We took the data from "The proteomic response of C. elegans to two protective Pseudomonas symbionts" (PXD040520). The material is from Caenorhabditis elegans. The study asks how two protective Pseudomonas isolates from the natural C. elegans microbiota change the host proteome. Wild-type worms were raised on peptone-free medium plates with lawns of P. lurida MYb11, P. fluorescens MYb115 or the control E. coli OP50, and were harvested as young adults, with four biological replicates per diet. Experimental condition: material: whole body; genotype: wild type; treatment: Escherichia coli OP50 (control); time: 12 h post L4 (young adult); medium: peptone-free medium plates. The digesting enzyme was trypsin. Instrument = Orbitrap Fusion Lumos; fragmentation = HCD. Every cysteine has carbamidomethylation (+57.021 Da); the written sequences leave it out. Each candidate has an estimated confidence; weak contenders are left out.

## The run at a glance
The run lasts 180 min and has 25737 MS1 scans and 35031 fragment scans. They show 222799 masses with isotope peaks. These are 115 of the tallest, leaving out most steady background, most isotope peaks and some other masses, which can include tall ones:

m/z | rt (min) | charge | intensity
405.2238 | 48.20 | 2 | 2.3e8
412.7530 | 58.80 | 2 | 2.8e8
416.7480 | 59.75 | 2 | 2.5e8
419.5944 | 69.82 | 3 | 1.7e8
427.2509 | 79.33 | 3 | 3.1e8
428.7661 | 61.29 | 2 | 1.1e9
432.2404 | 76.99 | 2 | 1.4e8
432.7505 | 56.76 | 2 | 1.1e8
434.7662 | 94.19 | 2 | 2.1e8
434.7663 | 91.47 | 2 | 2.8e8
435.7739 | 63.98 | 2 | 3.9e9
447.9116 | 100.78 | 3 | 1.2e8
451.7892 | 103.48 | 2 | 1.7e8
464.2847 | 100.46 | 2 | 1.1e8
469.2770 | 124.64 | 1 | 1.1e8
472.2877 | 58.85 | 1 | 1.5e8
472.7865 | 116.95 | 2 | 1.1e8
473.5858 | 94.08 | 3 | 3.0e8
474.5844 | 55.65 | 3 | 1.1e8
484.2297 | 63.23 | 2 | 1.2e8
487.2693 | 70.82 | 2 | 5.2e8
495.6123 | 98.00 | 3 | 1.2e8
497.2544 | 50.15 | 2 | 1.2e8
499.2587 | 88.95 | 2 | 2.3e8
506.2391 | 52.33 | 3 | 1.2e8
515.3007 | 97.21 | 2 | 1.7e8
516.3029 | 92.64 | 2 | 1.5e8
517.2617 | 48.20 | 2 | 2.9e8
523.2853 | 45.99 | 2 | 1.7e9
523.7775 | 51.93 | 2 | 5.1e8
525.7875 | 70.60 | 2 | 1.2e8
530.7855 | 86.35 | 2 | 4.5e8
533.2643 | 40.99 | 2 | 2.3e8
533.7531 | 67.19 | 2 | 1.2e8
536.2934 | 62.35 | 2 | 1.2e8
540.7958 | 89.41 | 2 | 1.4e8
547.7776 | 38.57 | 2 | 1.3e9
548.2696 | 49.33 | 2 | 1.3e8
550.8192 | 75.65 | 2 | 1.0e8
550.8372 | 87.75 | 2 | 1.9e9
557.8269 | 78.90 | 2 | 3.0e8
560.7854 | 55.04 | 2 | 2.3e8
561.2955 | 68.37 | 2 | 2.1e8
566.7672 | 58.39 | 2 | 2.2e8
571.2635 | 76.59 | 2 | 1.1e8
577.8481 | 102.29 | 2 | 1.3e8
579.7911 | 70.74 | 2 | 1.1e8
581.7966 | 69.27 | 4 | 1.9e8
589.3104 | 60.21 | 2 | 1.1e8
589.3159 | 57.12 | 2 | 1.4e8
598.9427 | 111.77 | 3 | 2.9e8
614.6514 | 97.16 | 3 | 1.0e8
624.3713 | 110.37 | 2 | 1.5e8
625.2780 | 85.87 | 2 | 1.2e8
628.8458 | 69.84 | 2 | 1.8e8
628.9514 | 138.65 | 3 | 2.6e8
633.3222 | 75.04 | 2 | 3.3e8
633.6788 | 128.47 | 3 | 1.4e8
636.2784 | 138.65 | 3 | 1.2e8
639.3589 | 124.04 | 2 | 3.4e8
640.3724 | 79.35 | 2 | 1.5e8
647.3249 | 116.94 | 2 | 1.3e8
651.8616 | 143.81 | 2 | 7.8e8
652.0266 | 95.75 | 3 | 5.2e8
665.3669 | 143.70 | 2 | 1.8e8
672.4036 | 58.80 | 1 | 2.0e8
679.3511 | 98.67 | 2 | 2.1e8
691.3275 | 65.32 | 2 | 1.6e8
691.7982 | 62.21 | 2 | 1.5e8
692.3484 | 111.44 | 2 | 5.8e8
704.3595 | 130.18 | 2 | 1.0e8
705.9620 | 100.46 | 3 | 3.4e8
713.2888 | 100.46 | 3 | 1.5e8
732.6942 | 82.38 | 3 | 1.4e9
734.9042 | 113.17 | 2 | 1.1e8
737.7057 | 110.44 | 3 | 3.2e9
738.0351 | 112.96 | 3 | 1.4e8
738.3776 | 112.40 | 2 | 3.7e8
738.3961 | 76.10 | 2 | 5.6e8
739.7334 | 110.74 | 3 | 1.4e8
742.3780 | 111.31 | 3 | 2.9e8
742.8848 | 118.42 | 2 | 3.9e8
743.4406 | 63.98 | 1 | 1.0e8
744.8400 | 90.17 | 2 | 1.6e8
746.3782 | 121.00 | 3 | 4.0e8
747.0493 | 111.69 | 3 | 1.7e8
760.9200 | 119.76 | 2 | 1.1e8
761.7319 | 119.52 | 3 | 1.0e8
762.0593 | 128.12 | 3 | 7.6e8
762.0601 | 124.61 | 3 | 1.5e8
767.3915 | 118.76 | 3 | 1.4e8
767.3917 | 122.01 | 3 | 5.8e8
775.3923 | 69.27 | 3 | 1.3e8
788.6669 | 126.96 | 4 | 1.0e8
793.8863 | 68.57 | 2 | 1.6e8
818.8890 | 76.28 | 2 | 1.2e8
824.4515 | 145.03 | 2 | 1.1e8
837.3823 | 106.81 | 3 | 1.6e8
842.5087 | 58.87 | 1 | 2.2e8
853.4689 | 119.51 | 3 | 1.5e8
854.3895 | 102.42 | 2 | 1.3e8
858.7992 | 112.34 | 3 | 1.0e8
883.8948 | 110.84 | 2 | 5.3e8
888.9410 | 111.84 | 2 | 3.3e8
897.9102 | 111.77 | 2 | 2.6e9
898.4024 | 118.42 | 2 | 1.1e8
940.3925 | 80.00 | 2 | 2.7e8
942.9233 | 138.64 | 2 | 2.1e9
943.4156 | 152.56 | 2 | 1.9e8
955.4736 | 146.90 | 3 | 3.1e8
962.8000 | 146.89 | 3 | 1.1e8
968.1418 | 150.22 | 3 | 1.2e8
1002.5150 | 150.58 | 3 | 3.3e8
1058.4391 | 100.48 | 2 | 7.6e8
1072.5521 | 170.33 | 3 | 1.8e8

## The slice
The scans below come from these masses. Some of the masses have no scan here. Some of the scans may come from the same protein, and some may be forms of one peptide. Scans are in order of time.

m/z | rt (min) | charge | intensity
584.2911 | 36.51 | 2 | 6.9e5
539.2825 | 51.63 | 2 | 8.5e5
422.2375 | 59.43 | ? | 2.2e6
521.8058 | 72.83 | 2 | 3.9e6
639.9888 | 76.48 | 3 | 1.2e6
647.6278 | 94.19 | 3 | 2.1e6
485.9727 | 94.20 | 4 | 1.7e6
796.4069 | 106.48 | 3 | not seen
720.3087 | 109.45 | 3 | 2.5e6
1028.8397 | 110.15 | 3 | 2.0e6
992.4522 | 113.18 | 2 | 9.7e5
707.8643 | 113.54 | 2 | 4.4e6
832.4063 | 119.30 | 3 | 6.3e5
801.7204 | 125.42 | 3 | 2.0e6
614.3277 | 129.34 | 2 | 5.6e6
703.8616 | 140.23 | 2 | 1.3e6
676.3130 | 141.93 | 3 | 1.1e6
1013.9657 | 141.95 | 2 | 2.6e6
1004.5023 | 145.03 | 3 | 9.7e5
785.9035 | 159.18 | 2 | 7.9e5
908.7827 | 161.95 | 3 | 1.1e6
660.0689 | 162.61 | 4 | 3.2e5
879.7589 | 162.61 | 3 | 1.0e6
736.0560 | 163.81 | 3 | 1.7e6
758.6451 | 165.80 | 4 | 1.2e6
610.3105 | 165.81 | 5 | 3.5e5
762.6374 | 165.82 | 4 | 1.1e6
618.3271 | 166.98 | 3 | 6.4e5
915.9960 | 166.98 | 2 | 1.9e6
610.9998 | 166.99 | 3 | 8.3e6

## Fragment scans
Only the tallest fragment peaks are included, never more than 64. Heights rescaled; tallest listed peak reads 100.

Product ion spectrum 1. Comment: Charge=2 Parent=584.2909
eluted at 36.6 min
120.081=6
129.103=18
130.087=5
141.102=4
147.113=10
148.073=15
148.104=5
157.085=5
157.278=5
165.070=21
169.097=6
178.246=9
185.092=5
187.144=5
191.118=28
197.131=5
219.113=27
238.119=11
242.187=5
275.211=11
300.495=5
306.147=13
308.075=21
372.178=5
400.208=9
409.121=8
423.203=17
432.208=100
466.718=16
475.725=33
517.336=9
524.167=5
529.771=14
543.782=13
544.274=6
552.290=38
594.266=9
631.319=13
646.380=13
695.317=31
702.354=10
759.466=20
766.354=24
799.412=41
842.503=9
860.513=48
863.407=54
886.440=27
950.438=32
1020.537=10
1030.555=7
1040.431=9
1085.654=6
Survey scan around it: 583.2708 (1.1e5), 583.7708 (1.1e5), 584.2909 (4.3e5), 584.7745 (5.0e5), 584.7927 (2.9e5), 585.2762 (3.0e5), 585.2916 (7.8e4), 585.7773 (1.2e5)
Marked peaks: y1 147.113 | y2 275.211 | y4 517.336 | y5 646.380 | y6 759.466 | y7 860.513 | y8 1020.537 | b2 308.075 | b3 409.121 | y1-H2O 129.103 | y1-NH3 130.087 | y7-H2O 842.503 | precursor-CH4SO^2 552.290
Assignment: M(+15.99)CTIEELKK
Confidence: confident
Lower-ranked matches: none
Probably mixed in: AFSPATM(+15.99)NTGR, 2+, precursor 584.77. Ions: b2 219.113 | b3 306.147 | y5 594.266 | y6 695.317 | y7 766.354 | y8 863.407 | y9 950.438

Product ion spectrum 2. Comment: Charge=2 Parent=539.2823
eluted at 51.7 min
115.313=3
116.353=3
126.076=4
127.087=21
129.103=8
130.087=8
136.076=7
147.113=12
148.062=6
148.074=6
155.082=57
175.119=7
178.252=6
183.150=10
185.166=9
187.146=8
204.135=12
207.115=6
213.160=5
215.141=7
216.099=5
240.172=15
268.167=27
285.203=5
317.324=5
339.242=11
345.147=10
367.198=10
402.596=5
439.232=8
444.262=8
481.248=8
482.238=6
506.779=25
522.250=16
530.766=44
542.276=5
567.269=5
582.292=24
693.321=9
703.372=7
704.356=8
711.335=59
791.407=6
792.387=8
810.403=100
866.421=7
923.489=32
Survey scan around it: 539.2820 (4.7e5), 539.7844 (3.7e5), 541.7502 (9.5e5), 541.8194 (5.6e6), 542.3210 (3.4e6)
Marked peaks: y1 147.113 | y2 204.135 | y3 367.198 | y4 481.248 | y5 582.292 | y6 711.335 | y7 810.403 | y8 923.489 | b2 155.082 | b3 268.167 | y1-H2O 129.103 | y1-NH3 130.087 | y6-H2O 693.321 | y7-H2O 792.387 | a2 127.087 | a3 240.172 | precursor-NH3^2 530.766 | internal IV-CO 185.166 | internal IV 213.160 | internal TN 216.099 | immonium Y 136.076
Assignment: GPIVETNYGK
Confidence: confident
Lower-ranked matches: none

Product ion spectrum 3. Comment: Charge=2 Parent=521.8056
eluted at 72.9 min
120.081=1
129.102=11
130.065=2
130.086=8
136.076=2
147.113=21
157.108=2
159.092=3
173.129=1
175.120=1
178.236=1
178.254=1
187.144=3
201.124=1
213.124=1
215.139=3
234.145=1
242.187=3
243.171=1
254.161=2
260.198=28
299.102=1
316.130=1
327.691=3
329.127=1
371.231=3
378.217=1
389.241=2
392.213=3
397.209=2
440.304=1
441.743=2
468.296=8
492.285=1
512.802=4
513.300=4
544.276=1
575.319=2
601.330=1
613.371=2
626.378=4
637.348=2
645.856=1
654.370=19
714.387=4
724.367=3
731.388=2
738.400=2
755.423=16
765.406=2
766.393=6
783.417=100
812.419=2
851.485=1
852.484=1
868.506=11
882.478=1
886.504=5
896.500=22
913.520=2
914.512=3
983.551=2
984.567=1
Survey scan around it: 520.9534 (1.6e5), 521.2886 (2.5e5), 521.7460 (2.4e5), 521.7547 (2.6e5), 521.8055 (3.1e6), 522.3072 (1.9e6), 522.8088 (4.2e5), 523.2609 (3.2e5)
Marked peaks: y1 147.113 | y2 260.198 | y3 389.241 | y4 575.319 | y7 886.504 | b2 254.161 | b4 468.296 | b5 654.370 | b5^2 327.691 | b6 783.417 | b6^2 392.213 | b7 896.500 | y1-H2O 129.102 | y1-NH3 130.086 | y2-H2O 242.187 | y2-NH3 243.171 | y3-H2O 371.231 | b5-NH3 637.348 | b6-H2O 765.406 | b6-NH3 766.393 | a5 626.378 | a6 755.423 | a7 868.506 | precursor-H2O^2 512.802 | precursor-NH3^2 513.300 | internal TL-CO 187.144 | internal TL 215.139 | internal WE 316.130 | immonium W 159.092
Assignment: RPTLWEIK
Confidence: confident
Lower-ranked matches: none

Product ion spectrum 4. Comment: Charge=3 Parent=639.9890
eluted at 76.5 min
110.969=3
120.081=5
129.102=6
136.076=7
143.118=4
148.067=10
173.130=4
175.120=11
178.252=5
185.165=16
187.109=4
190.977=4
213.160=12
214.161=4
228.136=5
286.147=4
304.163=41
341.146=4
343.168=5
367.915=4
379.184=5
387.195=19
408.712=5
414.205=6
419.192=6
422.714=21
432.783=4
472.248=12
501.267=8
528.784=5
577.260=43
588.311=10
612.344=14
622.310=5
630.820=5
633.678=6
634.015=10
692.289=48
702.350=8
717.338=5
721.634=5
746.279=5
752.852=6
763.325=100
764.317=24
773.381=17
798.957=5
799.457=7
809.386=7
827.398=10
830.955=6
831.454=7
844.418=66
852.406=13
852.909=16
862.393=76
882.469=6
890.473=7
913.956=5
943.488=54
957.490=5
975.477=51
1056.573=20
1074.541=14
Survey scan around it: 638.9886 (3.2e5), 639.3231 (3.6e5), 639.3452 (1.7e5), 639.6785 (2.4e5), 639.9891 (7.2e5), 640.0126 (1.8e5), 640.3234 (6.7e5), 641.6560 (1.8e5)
Marked peaks: y1 175.120 | y2 304.163 | y3 419.192 | y5 577.260 | y6 692.289 | y7 763.325 | y8 862.393 | y9 975.477 | y10 1074.541 | b5 501.267 | b7 702.350 | b8 773.381 | b8^2 387.195 | b9 844.418 | b9^2 422.714 | b10 943.488 | b10^2 472.248 | b11 1056.573 | b9-NH3 827.398 | b9-NH3^2 414.205 | internal VI-CO 185.165 | internal VS 187.109 | internal VI 213.160 | internal VI 13C 214.161
Assignment: TGKDVSNAAVIVADSADER
Confidence: confident
Lower-ranked matches: none

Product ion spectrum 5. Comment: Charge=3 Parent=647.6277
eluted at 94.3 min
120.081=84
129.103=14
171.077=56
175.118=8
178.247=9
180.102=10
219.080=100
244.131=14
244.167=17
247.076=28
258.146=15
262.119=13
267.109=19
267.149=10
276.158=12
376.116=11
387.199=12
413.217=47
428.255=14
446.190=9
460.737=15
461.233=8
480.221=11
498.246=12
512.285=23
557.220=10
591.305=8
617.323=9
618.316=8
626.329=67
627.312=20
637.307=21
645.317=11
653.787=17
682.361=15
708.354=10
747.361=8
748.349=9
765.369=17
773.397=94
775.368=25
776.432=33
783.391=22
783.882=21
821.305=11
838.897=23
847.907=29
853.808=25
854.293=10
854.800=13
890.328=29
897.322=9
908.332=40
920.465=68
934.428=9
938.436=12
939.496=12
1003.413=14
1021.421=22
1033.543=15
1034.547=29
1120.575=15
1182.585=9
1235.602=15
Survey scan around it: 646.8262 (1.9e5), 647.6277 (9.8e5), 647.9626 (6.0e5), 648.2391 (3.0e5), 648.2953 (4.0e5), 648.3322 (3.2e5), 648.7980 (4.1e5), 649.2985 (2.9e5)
Marked peaks: y2 276.158 | y3 413.217 | y4 512.285 | y5 626.329 | y6 773.397 | y6^2 387.199 | y7 920.465 | y7^2 460.737 | y8 1033.543 | y9 1120.575 | y10 1235.602 | y10^2 618.316 | y11^2 682.361 | y13^2 783.391 | y14^2 847.907 | b2 247.076 | b3 376.116 | b7 821.305 | b8 908.332 | b9 1021.421 | y1-H2O 129.103 | y2-H2O 258.146 | y14-H2O^2 838.897 | b8-H2O 890.328 | b9-H2O 1003.413 | a2 219.080 | internal DK 244.131 | internal FN 262.119 | internal HE 267.109 | internal SDKD 446.190 | internal NVHE 480.221 | internal FNVH 498.246 | immonium F 120.081
Assignment: DMESDKDSLFFNVHEK
Confidence: confident
Lower-ranked matches: none

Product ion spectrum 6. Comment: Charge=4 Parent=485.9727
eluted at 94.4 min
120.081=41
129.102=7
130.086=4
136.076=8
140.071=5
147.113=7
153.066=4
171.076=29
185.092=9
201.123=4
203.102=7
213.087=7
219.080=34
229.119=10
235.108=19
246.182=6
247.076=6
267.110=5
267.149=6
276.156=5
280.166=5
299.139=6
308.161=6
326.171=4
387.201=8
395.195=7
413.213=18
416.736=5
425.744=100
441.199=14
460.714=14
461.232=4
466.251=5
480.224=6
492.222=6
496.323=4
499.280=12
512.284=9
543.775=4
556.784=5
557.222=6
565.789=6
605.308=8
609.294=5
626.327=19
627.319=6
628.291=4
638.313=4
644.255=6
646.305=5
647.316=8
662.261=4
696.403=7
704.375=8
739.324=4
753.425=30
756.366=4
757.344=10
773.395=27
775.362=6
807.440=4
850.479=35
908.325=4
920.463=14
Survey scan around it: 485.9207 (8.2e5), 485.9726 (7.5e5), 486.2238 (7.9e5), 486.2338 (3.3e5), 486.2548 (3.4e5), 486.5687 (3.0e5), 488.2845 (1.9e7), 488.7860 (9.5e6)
Same neutral mass as scan 5, in a different charge state and at about the same time. Recurring here: that scan's b8, y2, y3, y4, y5, y6, y6^2 and y7.
Marked peaks: y1 147.113 | y2 276.156 | y3 413.213 | y4 512.284 | y5 626.327 | y6 773.395 | y6^2 387.201 | y7 920.463 | b2 247.076 | b8 908.325 | y1-H2O 129.102 | y1-NH3 130.086 | y6-NH3 756.366 | a2 219.080 | internal NVHE 480.224 | immonium F 120.081
Assignment: DMESDKDSLFFNVHEK
Confidence: confident
Lower-ranked matches: none
Probably mixed in: ETLDFPGAEHIVK, 3+, precursor 485.92. Ions: y2 246.182 | y4 496.323 | y6 696.403 | y7 753.425 | y8 850.479

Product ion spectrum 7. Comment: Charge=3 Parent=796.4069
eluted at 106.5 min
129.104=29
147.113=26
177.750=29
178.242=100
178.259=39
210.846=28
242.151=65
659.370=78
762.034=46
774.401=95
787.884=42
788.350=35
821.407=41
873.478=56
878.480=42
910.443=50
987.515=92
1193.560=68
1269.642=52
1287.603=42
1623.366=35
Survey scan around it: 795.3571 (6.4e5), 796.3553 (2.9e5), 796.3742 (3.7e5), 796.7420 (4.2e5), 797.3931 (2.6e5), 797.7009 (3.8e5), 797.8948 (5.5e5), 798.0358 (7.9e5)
Marked peaks: y1 147.113 | y6 659.370 | y7 774.401 | y8 873.478 | y9 987.515 | b2 242.151 | b8 910.443 | b11 1287.603 | y1-H2O 129.104
Assignment: LQESEVHSIYTLNVN(+0.98)GQEVVK
Confidence: fairly confident
Lower-ranked matches: none

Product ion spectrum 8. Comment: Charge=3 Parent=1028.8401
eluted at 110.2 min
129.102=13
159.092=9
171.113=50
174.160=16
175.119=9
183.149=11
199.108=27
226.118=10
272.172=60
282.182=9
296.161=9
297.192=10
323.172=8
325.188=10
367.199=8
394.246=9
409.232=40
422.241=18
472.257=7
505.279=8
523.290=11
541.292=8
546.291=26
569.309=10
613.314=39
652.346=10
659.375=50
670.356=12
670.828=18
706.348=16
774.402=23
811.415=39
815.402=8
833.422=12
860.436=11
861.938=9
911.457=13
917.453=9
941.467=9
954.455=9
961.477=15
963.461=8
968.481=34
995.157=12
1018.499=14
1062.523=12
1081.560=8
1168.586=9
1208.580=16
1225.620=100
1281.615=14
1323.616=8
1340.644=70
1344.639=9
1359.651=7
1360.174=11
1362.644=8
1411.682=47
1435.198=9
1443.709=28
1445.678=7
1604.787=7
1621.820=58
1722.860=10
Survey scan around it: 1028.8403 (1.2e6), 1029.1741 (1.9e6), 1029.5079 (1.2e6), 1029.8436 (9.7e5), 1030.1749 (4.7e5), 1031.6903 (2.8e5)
Marked peaks: -
Assignment: no peptide assigned

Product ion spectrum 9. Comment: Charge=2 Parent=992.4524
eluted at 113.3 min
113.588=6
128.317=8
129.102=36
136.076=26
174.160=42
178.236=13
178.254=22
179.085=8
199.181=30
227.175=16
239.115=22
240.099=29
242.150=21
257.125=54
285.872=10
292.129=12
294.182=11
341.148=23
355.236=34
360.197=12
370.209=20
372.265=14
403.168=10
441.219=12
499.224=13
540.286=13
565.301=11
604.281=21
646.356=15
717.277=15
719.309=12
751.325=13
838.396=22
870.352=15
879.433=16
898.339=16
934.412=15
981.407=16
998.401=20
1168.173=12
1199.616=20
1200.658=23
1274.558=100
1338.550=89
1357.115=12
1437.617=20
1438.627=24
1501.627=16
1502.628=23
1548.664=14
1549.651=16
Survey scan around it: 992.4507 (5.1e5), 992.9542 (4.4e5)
Marked peaks: y2 294.182 | y3 441.219 | y4 604.281 | y6 838.396 | y7 998.401 | y10 1338.550 | y11 1501.627 | b2 227.175 | b3 355.236 | b5 646.356 | y1-H2O 129.102 | y4-CH4SO 540.286 | y7-CH4SO 934.412 | y10-CH4SO 1274.558 | y11-CH4SO 1437.617 | a2 199.181 | internal PDQ 341.148 | internal LQQ 370.209 | immonium Y 136.076 | y11-CH4SO 13C 1438.627 | y11 13C 1502.628
Assignment: ILQQYPDQCSFYM(+15.99)FK
Confidence: confident
Lower-ranked matches: none

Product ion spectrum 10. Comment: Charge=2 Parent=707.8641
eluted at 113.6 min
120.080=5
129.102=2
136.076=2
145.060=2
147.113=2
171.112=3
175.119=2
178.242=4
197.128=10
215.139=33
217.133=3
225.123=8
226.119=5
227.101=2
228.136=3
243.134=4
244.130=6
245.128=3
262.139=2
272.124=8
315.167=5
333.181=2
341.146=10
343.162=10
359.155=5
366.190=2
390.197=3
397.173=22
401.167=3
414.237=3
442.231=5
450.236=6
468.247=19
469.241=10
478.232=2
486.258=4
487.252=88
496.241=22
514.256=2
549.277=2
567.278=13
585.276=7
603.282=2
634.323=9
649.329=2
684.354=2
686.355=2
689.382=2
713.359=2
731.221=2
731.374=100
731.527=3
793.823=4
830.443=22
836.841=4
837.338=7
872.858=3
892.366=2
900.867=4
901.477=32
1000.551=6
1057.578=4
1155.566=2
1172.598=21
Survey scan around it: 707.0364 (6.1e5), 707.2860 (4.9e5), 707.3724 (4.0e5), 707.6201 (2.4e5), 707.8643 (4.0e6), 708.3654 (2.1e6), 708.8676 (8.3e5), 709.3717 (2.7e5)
Marked peaks: y1 147.113 | y2 262.139 | y3 333.181 | y4 390.197 | y5 487.252 | y6 634.323 | y7 731.374 | y7^2 366.190 | y8 830.443 | y9 901.477 | y10 1000.551 | y11 1057.578 | y12 1172.598 | b2 243.134 | b5 514.256 | b7 684.354 | y1-H2O 129.102 | y2-H2O 244.130 | y3-H2O 315.167 | y5-H2O 469.241 | y7-H2O 713.359 | y9-H2O^2 442.231 | y12-NH3 1155.566 | b2-H2O 225.123 | b4-H2O 397.173 | b5-H2O 496.241 | b6-H2O 567.278 | a2 215.139 | a5 486.258 | internal VA 171.112 | internal VP 197.128 | internal PF-CO 217.133 | internal PGA 226.119 | internal GVA 228.136 | internal PF 245.128 | internal N(+0.98)GV 272.124 | internal PGAD 341.146 | internal N(+0.98)GVA 343.162 | immonium F 120.080
Assignment: ELN(+0.98)GVAVPFPGADK
Confidence: confident
Lower-ranked matches: none

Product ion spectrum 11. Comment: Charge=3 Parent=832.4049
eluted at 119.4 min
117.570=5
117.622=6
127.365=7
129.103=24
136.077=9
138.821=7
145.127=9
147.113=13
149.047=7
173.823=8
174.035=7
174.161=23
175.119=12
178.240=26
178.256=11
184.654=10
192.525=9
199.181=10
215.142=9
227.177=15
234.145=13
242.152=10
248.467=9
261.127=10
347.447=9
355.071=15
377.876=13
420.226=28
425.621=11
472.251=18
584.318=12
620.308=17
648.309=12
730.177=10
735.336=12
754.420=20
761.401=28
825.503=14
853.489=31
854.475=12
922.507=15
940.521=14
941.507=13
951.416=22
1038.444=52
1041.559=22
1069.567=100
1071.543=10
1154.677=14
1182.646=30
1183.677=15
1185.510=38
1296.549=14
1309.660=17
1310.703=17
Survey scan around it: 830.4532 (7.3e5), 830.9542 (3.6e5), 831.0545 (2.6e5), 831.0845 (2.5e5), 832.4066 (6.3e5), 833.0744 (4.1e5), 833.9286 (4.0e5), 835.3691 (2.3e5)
Marked peaks: y1 147.113 | y2 234.145 | y3 420.226 | y5 620.308 | y6 735.336 | y8 951.416 | y9 1038.444 | y10 1185.510 | b5 584.318 | b7 754.420 | b8 853.489 | b9 940.521 | b10 1069.567 | b11 1182.646 | b12 1310.703 | y1-H2O 129.103 | y11-NH3 1296.549 | b9-H2O 922.507 | a8 825.503 | internal QI 242.152
Assignment: AQIRN(+0.98)GLVSEIQFSSEDAEWSK
Confidence: confident
Lower-ranked matches: none

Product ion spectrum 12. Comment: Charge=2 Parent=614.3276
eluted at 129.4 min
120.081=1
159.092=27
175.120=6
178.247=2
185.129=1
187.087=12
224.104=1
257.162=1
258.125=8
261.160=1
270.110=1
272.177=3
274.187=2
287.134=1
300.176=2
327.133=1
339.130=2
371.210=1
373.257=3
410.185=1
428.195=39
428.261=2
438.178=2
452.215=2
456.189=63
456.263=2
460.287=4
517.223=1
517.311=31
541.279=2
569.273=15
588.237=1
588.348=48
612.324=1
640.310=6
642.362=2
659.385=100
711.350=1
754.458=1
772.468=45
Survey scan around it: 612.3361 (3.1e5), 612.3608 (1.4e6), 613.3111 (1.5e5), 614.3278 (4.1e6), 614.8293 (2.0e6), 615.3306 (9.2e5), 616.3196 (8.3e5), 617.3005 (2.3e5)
Marked peaks: y1 175.120 | y2 274.187 | y3 373.257 | y4 460.287 | y5 517.311 | y6 588.348 | y7 659.385 | y8 772.468 | b3 270.110 | b4 456.189 | b5 569.273 | b6 640.310 | b7 711.350 | y2-NH3 257.162 | y7-NH3 642.362 | y8-H2O 754.458 | b4-H2O 438.178 | a4 428.195 | a5 541.279 | internal LA 185.129 | internal AW 258.125 | internal AAGS 287.134 | internal AWL 371.210 | immonium W 159.092
Assignment: (-17.03)-QSAWLAAGSVVR
Confidence: confident
Lower-ranked matches: none

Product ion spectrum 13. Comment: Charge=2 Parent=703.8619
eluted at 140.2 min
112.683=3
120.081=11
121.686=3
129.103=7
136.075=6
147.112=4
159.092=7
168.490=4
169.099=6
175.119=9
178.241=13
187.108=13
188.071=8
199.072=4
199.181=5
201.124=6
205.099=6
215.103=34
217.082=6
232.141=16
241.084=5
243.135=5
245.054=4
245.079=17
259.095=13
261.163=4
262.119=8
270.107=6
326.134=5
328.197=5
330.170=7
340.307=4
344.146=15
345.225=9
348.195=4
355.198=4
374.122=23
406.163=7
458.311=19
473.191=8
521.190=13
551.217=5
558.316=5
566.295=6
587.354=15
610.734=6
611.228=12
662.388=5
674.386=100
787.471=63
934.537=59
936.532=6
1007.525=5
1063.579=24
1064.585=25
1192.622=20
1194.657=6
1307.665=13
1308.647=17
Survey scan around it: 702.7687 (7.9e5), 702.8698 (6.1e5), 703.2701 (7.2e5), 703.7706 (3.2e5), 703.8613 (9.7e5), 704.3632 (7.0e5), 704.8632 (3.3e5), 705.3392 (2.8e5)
Marked peaks: y1 175.119 | y2 232.141 | y3 345.225 | y4 458.311 | y5 587.354 | y6 674.386 | y7 787.471 | y8 934.537 | y9 1063.579 | y10 1192.622 | y11 1307.665 | b2 215.103 | b3 344.146 | b4 473.191 | y3-NH3 328.197 | b3-H2O 326.134 | a2 187.108 | internal SE-H2O 199.072 | internal IS 201.124 | internal SE 217.082 | internal EE-H2O 241.084 | internal EI 243.135 | internal DE 245.079 | internal EE 259.095 | internal FI 261.163 | internal FIS 348.195 | internal DEE 374.122 | internal EEF 406.163 | internal DEEF 521.190 | immonium F 120.081 | y9 13C 1064.585
Assignment: VDEEFISEIIGR
Confidence: confident
Lower-ranked matches: none

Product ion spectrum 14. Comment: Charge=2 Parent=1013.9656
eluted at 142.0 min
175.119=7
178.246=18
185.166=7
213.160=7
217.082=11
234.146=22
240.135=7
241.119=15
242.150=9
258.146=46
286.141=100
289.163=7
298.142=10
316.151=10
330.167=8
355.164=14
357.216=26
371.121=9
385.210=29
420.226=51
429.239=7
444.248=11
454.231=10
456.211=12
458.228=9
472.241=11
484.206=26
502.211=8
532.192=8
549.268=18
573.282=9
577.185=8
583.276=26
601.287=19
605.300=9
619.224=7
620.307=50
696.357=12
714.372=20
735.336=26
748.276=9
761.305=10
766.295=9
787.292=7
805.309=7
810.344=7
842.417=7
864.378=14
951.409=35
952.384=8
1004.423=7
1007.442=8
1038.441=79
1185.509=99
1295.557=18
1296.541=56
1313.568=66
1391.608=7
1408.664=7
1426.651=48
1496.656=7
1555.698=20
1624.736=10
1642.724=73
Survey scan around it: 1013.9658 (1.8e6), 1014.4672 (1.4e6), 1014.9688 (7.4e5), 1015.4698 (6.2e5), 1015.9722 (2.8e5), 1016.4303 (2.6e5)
Relative to scan 11, this peptide measures about 468.28 Da lighter. Shared peaks include scan 11's y2, y3, y5, y6, y8, y9 and y10. Shifted by that mass: scan 11's b7 to 286.141 (b3 here), b8 to 385.210 (b4 here), b9 to 472.241 (b5 here), b10 to 601.287 (b6 here), b11 to 714.372 (b7 here).
Marked peaks: y2 234.146 | y3 420.226 | y4 549.268 | y5 620.307 | y6 735.336 | y7 864.378 | y8 951.409 | y9 1038.441 | y10 1185.509 | y11 1313.568 | y12 1426.651 | y13 1555.698 | y14 1642.724 | b3 286.141 | b4 385.210 | b5 472.241 | b6 601.287 | b7 714.372 | y11-H2O 1295.557 | y11-NH3 1296.541 | b5-H2O 454.231 | b6-H2O 583.276 | b7-H2O 696.357 | a3 258.146 | a4 357.216 | a5 444.248 | internal LV-CO 185.166 | internal LV 213.160 | internal SE 217.082 | internal IQ 242.150 | internal VSE-H2O 298.142 | internal VSE 316.151 | internal SEI 330.167 | internal LVSE 429.239 | internal SEIQ 458.228
Assignment: N(+0.98)GLVSEIQFSSEDAEWSK
Confidence: confident
Lower-ranked matches: none

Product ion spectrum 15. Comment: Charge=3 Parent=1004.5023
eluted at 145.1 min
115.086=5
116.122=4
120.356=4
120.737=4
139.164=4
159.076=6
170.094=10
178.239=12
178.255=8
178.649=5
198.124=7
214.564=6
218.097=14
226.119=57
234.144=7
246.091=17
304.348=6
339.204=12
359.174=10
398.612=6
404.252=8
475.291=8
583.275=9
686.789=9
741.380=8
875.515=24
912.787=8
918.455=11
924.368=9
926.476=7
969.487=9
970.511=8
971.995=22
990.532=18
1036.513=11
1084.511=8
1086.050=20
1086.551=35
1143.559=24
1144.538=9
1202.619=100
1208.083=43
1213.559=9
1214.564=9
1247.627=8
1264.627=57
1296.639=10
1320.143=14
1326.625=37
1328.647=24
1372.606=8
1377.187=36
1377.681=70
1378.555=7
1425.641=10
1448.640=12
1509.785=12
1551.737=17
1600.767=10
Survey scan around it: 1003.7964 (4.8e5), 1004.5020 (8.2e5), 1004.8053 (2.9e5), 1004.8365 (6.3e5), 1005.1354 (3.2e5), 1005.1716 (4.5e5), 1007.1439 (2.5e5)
Marked peaks: y7 875.515 | y8 990.532 | y10 1202.619 | y16^2 971.995 | y17^2 1036.513 | y18^2 1086.050 | y19^2 1143.559 | y20^2 1208.083 | y21^2 1264.627 | y22^2 1328.647 | y23^2 1377.187 | y23^3 918.455 | b2 159.076 | y22-NH3^2 1320.143 | internal PQ-CO 198.124 | internal PQ 226.119 | internal PQI 339.204 | internal PQIED 583.275 | y18^2 13C 1086.551 | y23^2 13C 1377.681
Assignment: TGVPQIEDVEWRPVSDPDDVNFLNIR with an M+1 precursor
Confidence: confident
Lower-ranked matches: none

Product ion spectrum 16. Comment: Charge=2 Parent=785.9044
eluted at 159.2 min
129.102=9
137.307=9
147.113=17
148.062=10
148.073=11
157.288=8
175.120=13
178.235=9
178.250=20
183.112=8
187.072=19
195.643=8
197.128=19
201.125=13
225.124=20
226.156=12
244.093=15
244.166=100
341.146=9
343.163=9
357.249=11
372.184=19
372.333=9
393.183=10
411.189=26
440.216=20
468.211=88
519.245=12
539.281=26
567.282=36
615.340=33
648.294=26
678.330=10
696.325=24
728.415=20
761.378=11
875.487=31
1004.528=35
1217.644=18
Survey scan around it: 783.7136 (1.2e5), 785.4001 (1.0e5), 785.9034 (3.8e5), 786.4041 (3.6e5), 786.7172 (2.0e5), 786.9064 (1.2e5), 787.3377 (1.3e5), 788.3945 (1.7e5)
Marked peaks: y1 147.113 | y2 244.166 | y3 357.249 | y5 615.340 | y6 728.415 | y7 875.487 | y8 1004.528 | y11 1217.644 | b2 225.124 | b4 411.189 | b5 468.211 | b6 567.282 | b7 696.325 | y1-H2O 129.102 | y2-H2O 226.156 | b4-H2O 393.183 | a2 197.128 | a5 440.216 | a6 539.281 | internal EG 187.072 | internal EGG 244.093 | internal EGGV 343.163 | internal EFIE 519.245
Assignment: (-17.03)-QLEGGVEFIEEIPK
Confidence: confident
Lower-ranked matches: none

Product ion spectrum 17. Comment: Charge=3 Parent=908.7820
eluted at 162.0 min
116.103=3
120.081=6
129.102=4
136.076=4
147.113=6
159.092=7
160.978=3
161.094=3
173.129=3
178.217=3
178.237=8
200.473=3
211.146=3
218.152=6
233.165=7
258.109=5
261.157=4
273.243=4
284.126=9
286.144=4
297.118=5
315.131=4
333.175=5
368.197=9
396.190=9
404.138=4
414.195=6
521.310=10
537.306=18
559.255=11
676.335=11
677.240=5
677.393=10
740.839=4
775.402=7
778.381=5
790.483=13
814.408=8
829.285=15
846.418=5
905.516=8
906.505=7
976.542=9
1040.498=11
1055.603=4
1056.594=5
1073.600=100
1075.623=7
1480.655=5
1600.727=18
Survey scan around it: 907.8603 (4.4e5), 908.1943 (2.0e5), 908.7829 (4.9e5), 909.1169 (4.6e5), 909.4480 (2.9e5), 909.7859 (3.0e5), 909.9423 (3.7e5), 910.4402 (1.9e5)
Marked peaks: y1 147.113 | y4 521.310 | y4^2 261.157 | y6 677.393 | y7 790.483 | y8 905.516 | y9 976.542 | y10 1073.600 | y10^2 537.306 | b2 258.109 | b3 315.131 | b4 414.195 | b6 676.335 | b7 775.402 | y1-H2O 129.102 | y10-H2O 1055.603 | b3-H2O 297.118 | b4-H2O 396.190 | b5-H2O 559.255 | internal IP 211.146 | internal PAD 284.126 | internal CGW 404.138 | immonium F 120.081 | immonium Y 136.076 | immonium W 159.092
Assignment: EQGVYVVSACGWDSIPADLGVNFLK
Confidence: confident
Lower-ranked matches: none

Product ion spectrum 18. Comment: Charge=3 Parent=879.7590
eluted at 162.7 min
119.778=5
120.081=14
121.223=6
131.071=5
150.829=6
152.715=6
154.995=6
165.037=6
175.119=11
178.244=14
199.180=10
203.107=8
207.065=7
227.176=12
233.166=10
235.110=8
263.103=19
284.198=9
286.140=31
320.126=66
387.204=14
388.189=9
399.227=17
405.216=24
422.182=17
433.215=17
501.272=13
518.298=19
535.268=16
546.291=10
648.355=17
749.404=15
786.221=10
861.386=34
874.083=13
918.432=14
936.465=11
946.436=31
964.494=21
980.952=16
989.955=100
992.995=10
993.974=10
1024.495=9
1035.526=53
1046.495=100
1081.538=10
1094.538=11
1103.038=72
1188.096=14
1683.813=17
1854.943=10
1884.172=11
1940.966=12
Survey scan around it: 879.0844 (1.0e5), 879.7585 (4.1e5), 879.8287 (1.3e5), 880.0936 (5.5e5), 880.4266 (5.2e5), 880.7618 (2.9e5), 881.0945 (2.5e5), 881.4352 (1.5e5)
Marked peaks: y1 175.119 | y3 422.182 | y4 535.268 | y5 648.355 | y6 749.404 | y8 964.494 | y9 1035.526 | y15^2 861.386 | y17^2 946.436 | y18^2 989.955 | y19^2 1046.495 | y20^2 1103.038 | y22^2 1188.096 | b2 263.103 | b3 320.126 | b4 433.215 | b5 546.291 | y18-H2O^2 980.952 | y20-NH3^2 1094.538 | a2 235.110 | a4 405.216 | a5 518.298 | precursor-NH3^3 874.083 | internal LL-CO 199.180 | internal LL 227.176 | internal GLL 284.198 | internal DGL 286.140 | internal DGLL 399.227 | immonium F 120.081
Assignment: FDGLLLSGLPTTFSDASQTLISCR + a potassium ion in place of a proton (+37.956 Da) (site open)
Confidence: fairly confident
Lower-ranked matches: none

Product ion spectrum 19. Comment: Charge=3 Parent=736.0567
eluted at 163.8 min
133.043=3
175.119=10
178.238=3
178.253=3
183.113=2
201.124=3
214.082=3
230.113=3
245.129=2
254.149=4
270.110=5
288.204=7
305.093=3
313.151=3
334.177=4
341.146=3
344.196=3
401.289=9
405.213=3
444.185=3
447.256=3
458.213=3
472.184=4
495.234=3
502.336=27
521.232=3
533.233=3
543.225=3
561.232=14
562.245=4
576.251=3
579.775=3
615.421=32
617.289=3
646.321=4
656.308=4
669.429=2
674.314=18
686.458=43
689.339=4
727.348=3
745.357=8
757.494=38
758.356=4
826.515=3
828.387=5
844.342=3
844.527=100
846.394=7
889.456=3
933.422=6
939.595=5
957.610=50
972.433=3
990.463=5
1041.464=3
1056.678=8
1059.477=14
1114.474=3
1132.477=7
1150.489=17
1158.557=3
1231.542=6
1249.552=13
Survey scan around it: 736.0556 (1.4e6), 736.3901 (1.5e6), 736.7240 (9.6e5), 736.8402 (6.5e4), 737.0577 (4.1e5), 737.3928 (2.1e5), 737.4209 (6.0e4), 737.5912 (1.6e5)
Marked peaks: y1 175.119 | y2 288.204 | y3 401.289 | y4 502.336 | y5 615.421 | y6 686.458 | y7 757.494 | y8 844.527 | y9 957.610 | y10 1056.678 | b3 270.110 | b4 341.146 | b6 561.232 | b7 674.314 | b8 745.357 | b9 846.394 | b10 933.422 | b11 990.463 | b12 1150.489 | b13 1249.552 | y6-NH3 669.429 | y8-H2O 826.515 | y9-H2O 939.595 | b6-H2O 543.225 | b7-H2O 656.308 | b8-H2O 727.348 | b9-H2O 828.387 | b11-H2O 972.433 | b12-H2O 1132.477 | b13-H2O 1231.542 | a4 313.151 | a6 533.233 | a7 646.321 | internal LS-H2O 183.113 | internal LS 201.124 | internal SAA 230.113 | internal SGC 305.093 | internal GYI 334.177 | internal AGYI 405.213 | immonium C(cam) 133.043
Assignment: GPDAGYIATSGCVLSAALTLIR
Confidence: confident
Lower-ranked matches: none

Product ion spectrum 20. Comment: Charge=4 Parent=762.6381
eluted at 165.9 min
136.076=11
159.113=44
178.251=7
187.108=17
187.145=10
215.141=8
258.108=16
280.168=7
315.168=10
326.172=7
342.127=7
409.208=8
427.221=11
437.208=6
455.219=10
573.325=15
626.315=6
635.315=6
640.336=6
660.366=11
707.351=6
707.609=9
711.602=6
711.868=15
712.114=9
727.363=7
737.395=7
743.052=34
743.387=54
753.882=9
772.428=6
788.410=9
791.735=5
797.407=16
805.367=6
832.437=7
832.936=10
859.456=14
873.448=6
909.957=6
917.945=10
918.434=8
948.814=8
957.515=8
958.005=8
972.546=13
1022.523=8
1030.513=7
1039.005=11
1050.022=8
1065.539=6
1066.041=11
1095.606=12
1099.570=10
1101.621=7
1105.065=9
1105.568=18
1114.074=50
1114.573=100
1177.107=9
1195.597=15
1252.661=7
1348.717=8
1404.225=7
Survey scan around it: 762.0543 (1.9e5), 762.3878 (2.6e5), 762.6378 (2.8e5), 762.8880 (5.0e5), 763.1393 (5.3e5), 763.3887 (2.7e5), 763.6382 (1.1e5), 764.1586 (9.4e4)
Marked peaks: y5 573.325 | y6 660.366 | y7 788.410 | y8 859.456 | y9 972.546 | y15^2 832.437 | y17^2 957.515 | y19^2 1065.539 | y20^2 1114.074 | y20^3 743.052 | y21^2 1195.597 | y21^3 797.407 | b2 187.108 | b3 315.168 | b16^2 917.945 | y20-H2O^2 1105.065 | y20-NH3^2 1105.568 | b6-H2O 640.336 | a2 159.113 | internal PLSE 427.221 | internal PSEHIA 635.315 | immonium Y 136.076 | y20^3 13C 743.387 | y15^2 13C 832.936 | y19^2 13C 1066.041 | y20^2 13C 1114.573
Assignment: SVQETLYPSEHIADLLIQLAQSPLSEK, carrying a potassium ion in place of a proton (+37.956 Da) at an undetermined site
Confidence: fairly confident
Lower-ranked matches: none

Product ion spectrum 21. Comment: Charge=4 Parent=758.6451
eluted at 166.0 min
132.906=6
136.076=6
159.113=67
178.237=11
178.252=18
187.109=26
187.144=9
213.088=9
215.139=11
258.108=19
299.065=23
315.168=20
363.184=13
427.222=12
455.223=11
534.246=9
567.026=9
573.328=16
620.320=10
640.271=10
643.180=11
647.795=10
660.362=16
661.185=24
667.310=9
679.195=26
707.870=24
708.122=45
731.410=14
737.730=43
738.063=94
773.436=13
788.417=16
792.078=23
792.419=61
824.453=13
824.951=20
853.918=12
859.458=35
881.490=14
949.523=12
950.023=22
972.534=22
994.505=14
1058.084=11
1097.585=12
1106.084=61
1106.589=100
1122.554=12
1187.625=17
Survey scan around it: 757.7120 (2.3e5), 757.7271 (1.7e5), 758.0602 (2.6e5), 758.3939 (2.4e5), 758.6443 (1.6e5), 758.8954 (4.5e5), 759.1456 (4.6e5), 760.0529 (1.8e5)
Marked peaks: -
Assignment: unidentified

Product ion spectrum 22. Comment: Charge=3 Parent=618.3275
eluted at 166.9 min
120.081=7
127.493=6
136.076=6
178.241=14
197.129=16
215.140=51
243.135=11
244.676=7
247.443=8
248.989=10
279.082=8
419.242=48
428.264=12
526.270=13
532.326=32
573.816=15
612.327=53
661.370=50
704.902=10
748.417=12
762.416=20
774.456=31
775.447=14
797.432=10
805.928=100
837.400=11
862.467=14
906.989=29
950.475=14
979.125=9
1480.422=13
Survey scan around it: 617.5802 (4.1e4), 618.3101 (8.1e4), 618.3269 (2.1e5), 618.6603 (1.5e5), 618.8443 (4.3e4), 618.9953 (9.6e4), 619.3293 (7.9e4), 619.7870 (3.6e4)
Marked peaks: y3 419.242 | y4 532.326 | y5 661.370 | y6 774.456 | y11^2 704.902 | y12^2 762.416 | y13^2 805.928 | y14^2 862.467 | b2 243.135 | b7 837.400 | a2 215.140 | precursor-H2O^3 612.327 | immonium F 120.081
Assignment: ELSDELKELLELPFR plus a sodium ion in place of a proton (+21.982 Da), site not determined
Confidence: fairly confident
Lower-ranked matches: none

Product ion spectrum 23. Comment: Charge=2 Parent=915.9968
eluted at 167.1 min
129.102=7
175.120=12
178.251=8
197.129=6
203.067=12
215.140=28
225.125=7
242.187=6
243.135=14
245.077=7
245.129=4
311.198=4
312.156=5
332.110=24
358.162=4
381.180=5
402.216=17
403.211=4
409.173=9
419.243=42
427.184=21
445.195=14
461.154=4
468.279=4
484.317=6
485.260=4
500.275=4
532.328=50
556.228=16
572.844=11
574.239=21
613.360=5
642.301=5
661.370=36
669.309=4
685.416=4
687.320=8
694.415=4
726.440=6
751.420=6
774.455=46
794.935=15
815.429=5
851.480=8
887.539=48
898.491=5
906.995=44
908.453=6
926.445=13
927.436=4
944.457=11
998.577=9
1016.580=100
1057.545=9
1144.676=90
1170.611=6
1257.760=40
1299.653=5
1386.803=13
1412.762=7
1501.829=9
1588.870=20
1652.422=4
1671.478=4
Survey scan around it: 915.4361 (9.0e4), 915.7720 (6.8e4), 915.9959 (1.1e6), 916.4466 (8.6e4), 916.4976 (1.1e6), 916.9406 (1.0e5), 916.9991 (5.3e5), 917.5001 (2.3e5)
Against scan 22, the neutral mass is about 21.98 Da lighter. Recurring here: that scan's b2, y3, y4, y5 and y6. Moved by the same mass, divided by the ion's charge: scan 22's y12^2 to 751.420, y13^2 to 794.935, y14^2 to 851.480.
Marked peaks: y1 175.120 | y3 419.243 | y4 532.328 | y5 661.370 | y6 774.455 | y7 887.539 | y8 1016.580 | y9 1144.676 | y9^2 572.844 | y10 1257.760 | y11 1386.803 | y12 1501.829 | y12^2 751.420 | y13 1588.870 | y13^2 794.935 | y14^2 851.480 | b2 243.135 | b4 445.195 | b5 574.239 | b6 687.320 | b8 944.457 | b9 1057.545 | b12 1412.762 | y3-NH3 402.216 | y8-H2O 998.577 | y8-NH3^2 500.275 | b2-H2O 225.125 | b3-H2O 312.156 | b4-H2O 427.184 | b5-H2O 556.228 | b6-H2O 669.309 | b8-H2O 926.445 | b8-NH3 927.436 | a2 215.140 | precursor-H2O^2 906.995 | internal SD 203.067 | internal LK 242.187 | internal DE 245.077 | internal PF 245.129 | internal SDE 332.110 | internal DEL 358.162 | internal LKEL 484.317 | internal ELLE 485.260
Assignment: ELSDELKELLELPFR
Confidence: confident
Lower-ranked matches: none

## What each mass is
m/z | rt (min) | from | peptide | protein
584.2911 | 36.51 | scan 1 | M(+15.99)CTIEELKK | vit-3 (or a close relative)
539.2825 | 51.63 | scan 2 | GPIVETNYGK | ges-1
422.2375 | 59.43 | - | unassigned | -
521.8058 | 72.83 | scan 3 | RPTLWEIK | ldp-1
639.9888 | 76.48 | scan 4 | TGKDVSNAAVIVADSADER | ldp-1
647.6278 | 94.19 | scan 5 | DMESDKDSLFFNVHEK | vit-3 (or a close relative)
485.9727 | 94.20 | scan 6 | DMESDKDSLFFNVHEK | vit-3 (or a close relative)
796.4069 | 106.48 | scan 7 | LQESEVHSIYTLNVN(+0.98)GQEVVK | vit-3
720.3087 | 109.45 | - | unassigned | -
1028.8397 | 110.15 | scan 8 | unassigned | -
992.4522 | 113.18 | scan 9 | ILQQYPDQCSFYM(+15.99)FK | ldp-1
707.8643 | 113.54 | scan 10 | ELN(+0.98)GVAVPFPGADK | ldp-1
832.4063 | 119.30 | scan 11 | AQIRN(+0.98)GLVSEIQFSSEDAEWSK | vit-3 (or a close relative)
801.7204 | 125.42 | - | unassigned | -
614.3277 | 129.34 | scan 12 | (-17.03)-QSAWLAAGSVVR | vit-3 (or a close relative)
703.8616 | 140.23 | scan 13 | VDEEFISEIIGR | ges-1
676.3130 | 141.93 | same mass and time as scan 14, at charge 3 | N(+0.98)GLVSEIQFSSEDAEWSK | vit-3 (or a close relative)
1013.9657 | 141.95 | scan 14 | N(+0.98)GLVSEIQFSSEDAEWSK | vit-3 (or a close relative)
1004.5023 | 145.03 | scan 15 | TGVPQIEDVEWRPVSDPDDVNFLNIR with an M+1 precursor | ges-1
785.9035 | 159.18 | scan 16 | (-17.03)-QLEGGVEFIEEIPK | acs-14
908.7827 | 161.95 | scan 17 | EQGVYVVSACGWDSIPADLGVNFLK | ldp-1
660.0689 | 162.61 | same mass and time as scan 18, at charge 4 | FDGLLLSGLPTTFSDASQTLISCR with a potassium ion in place of a proton (+37.956 Da); the site is not settled | vit-3 (or a close relative)
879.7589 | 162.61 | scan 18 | FDGLLLSGLPTTFSDASQTLISCR with a potassium ion in place of a proton (+37.956 Da); the site is not settled | vit-3 (or a close relative)
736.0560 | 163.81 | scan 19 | GPDAGYIATSGCVLSAALTLIR | ldp-1
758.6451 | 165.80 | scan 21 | unassigned | -
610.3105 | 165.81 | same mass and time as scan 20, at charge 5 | SVQETLYPSEHIADLLIQLAQSPLSEK and a potassium ion in place of a proton (+37.956 Da), position not fixed by the fragments | vit-3 (or a close relative)
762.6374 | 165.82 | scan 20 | SVQETLYPSEHIADLLIQLAQSPLSEK with a potassium ion in place of a proton (+37.956 Da) (unlocalised) | vit-3 (or a close relative)
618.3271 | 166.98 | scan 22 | ELSDELKELLELPFR, carrying a sodium ion in place of a proton (+21.982 Da) at an undetermined site | vit-3 (or a close relative)
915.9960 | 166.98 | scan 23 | ELSDELKELLELPFR | vit-3 (or a close relative)
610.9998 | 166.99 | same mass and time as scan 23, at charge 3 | ELSDELKELLELPFR | vit-3 (or a close relative)

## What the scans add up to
- Scans 1, 5, 6, 7, 11, 12, 14, 18, 20, 22 and 23: 9 peptides of Vitellogenin-3 (vit-3, Q9N4J2). These scans cover residues 34-57, 98-134, 161-176, 247-267, 363-371, 424-450 and 456-467 of its 1603 residues. 8 of the peptides could also come from a close relative.
- Scans 2, 13 and 15: 3 peptides of Gut esterase 1 (ges-1, Q04457). These scans cover residues 17-26, 345-356 and 492-517 of its 562 residues.
- Scans 3, 4, 9, 10, 17 and 19: 6 peptides of Lipid droplet localized protein (ldp-1, Q9GZE9). These scans cover residues 55-73, 133-157, 224-231, 234-247, 302-316 and 363-384 of its 426 residues.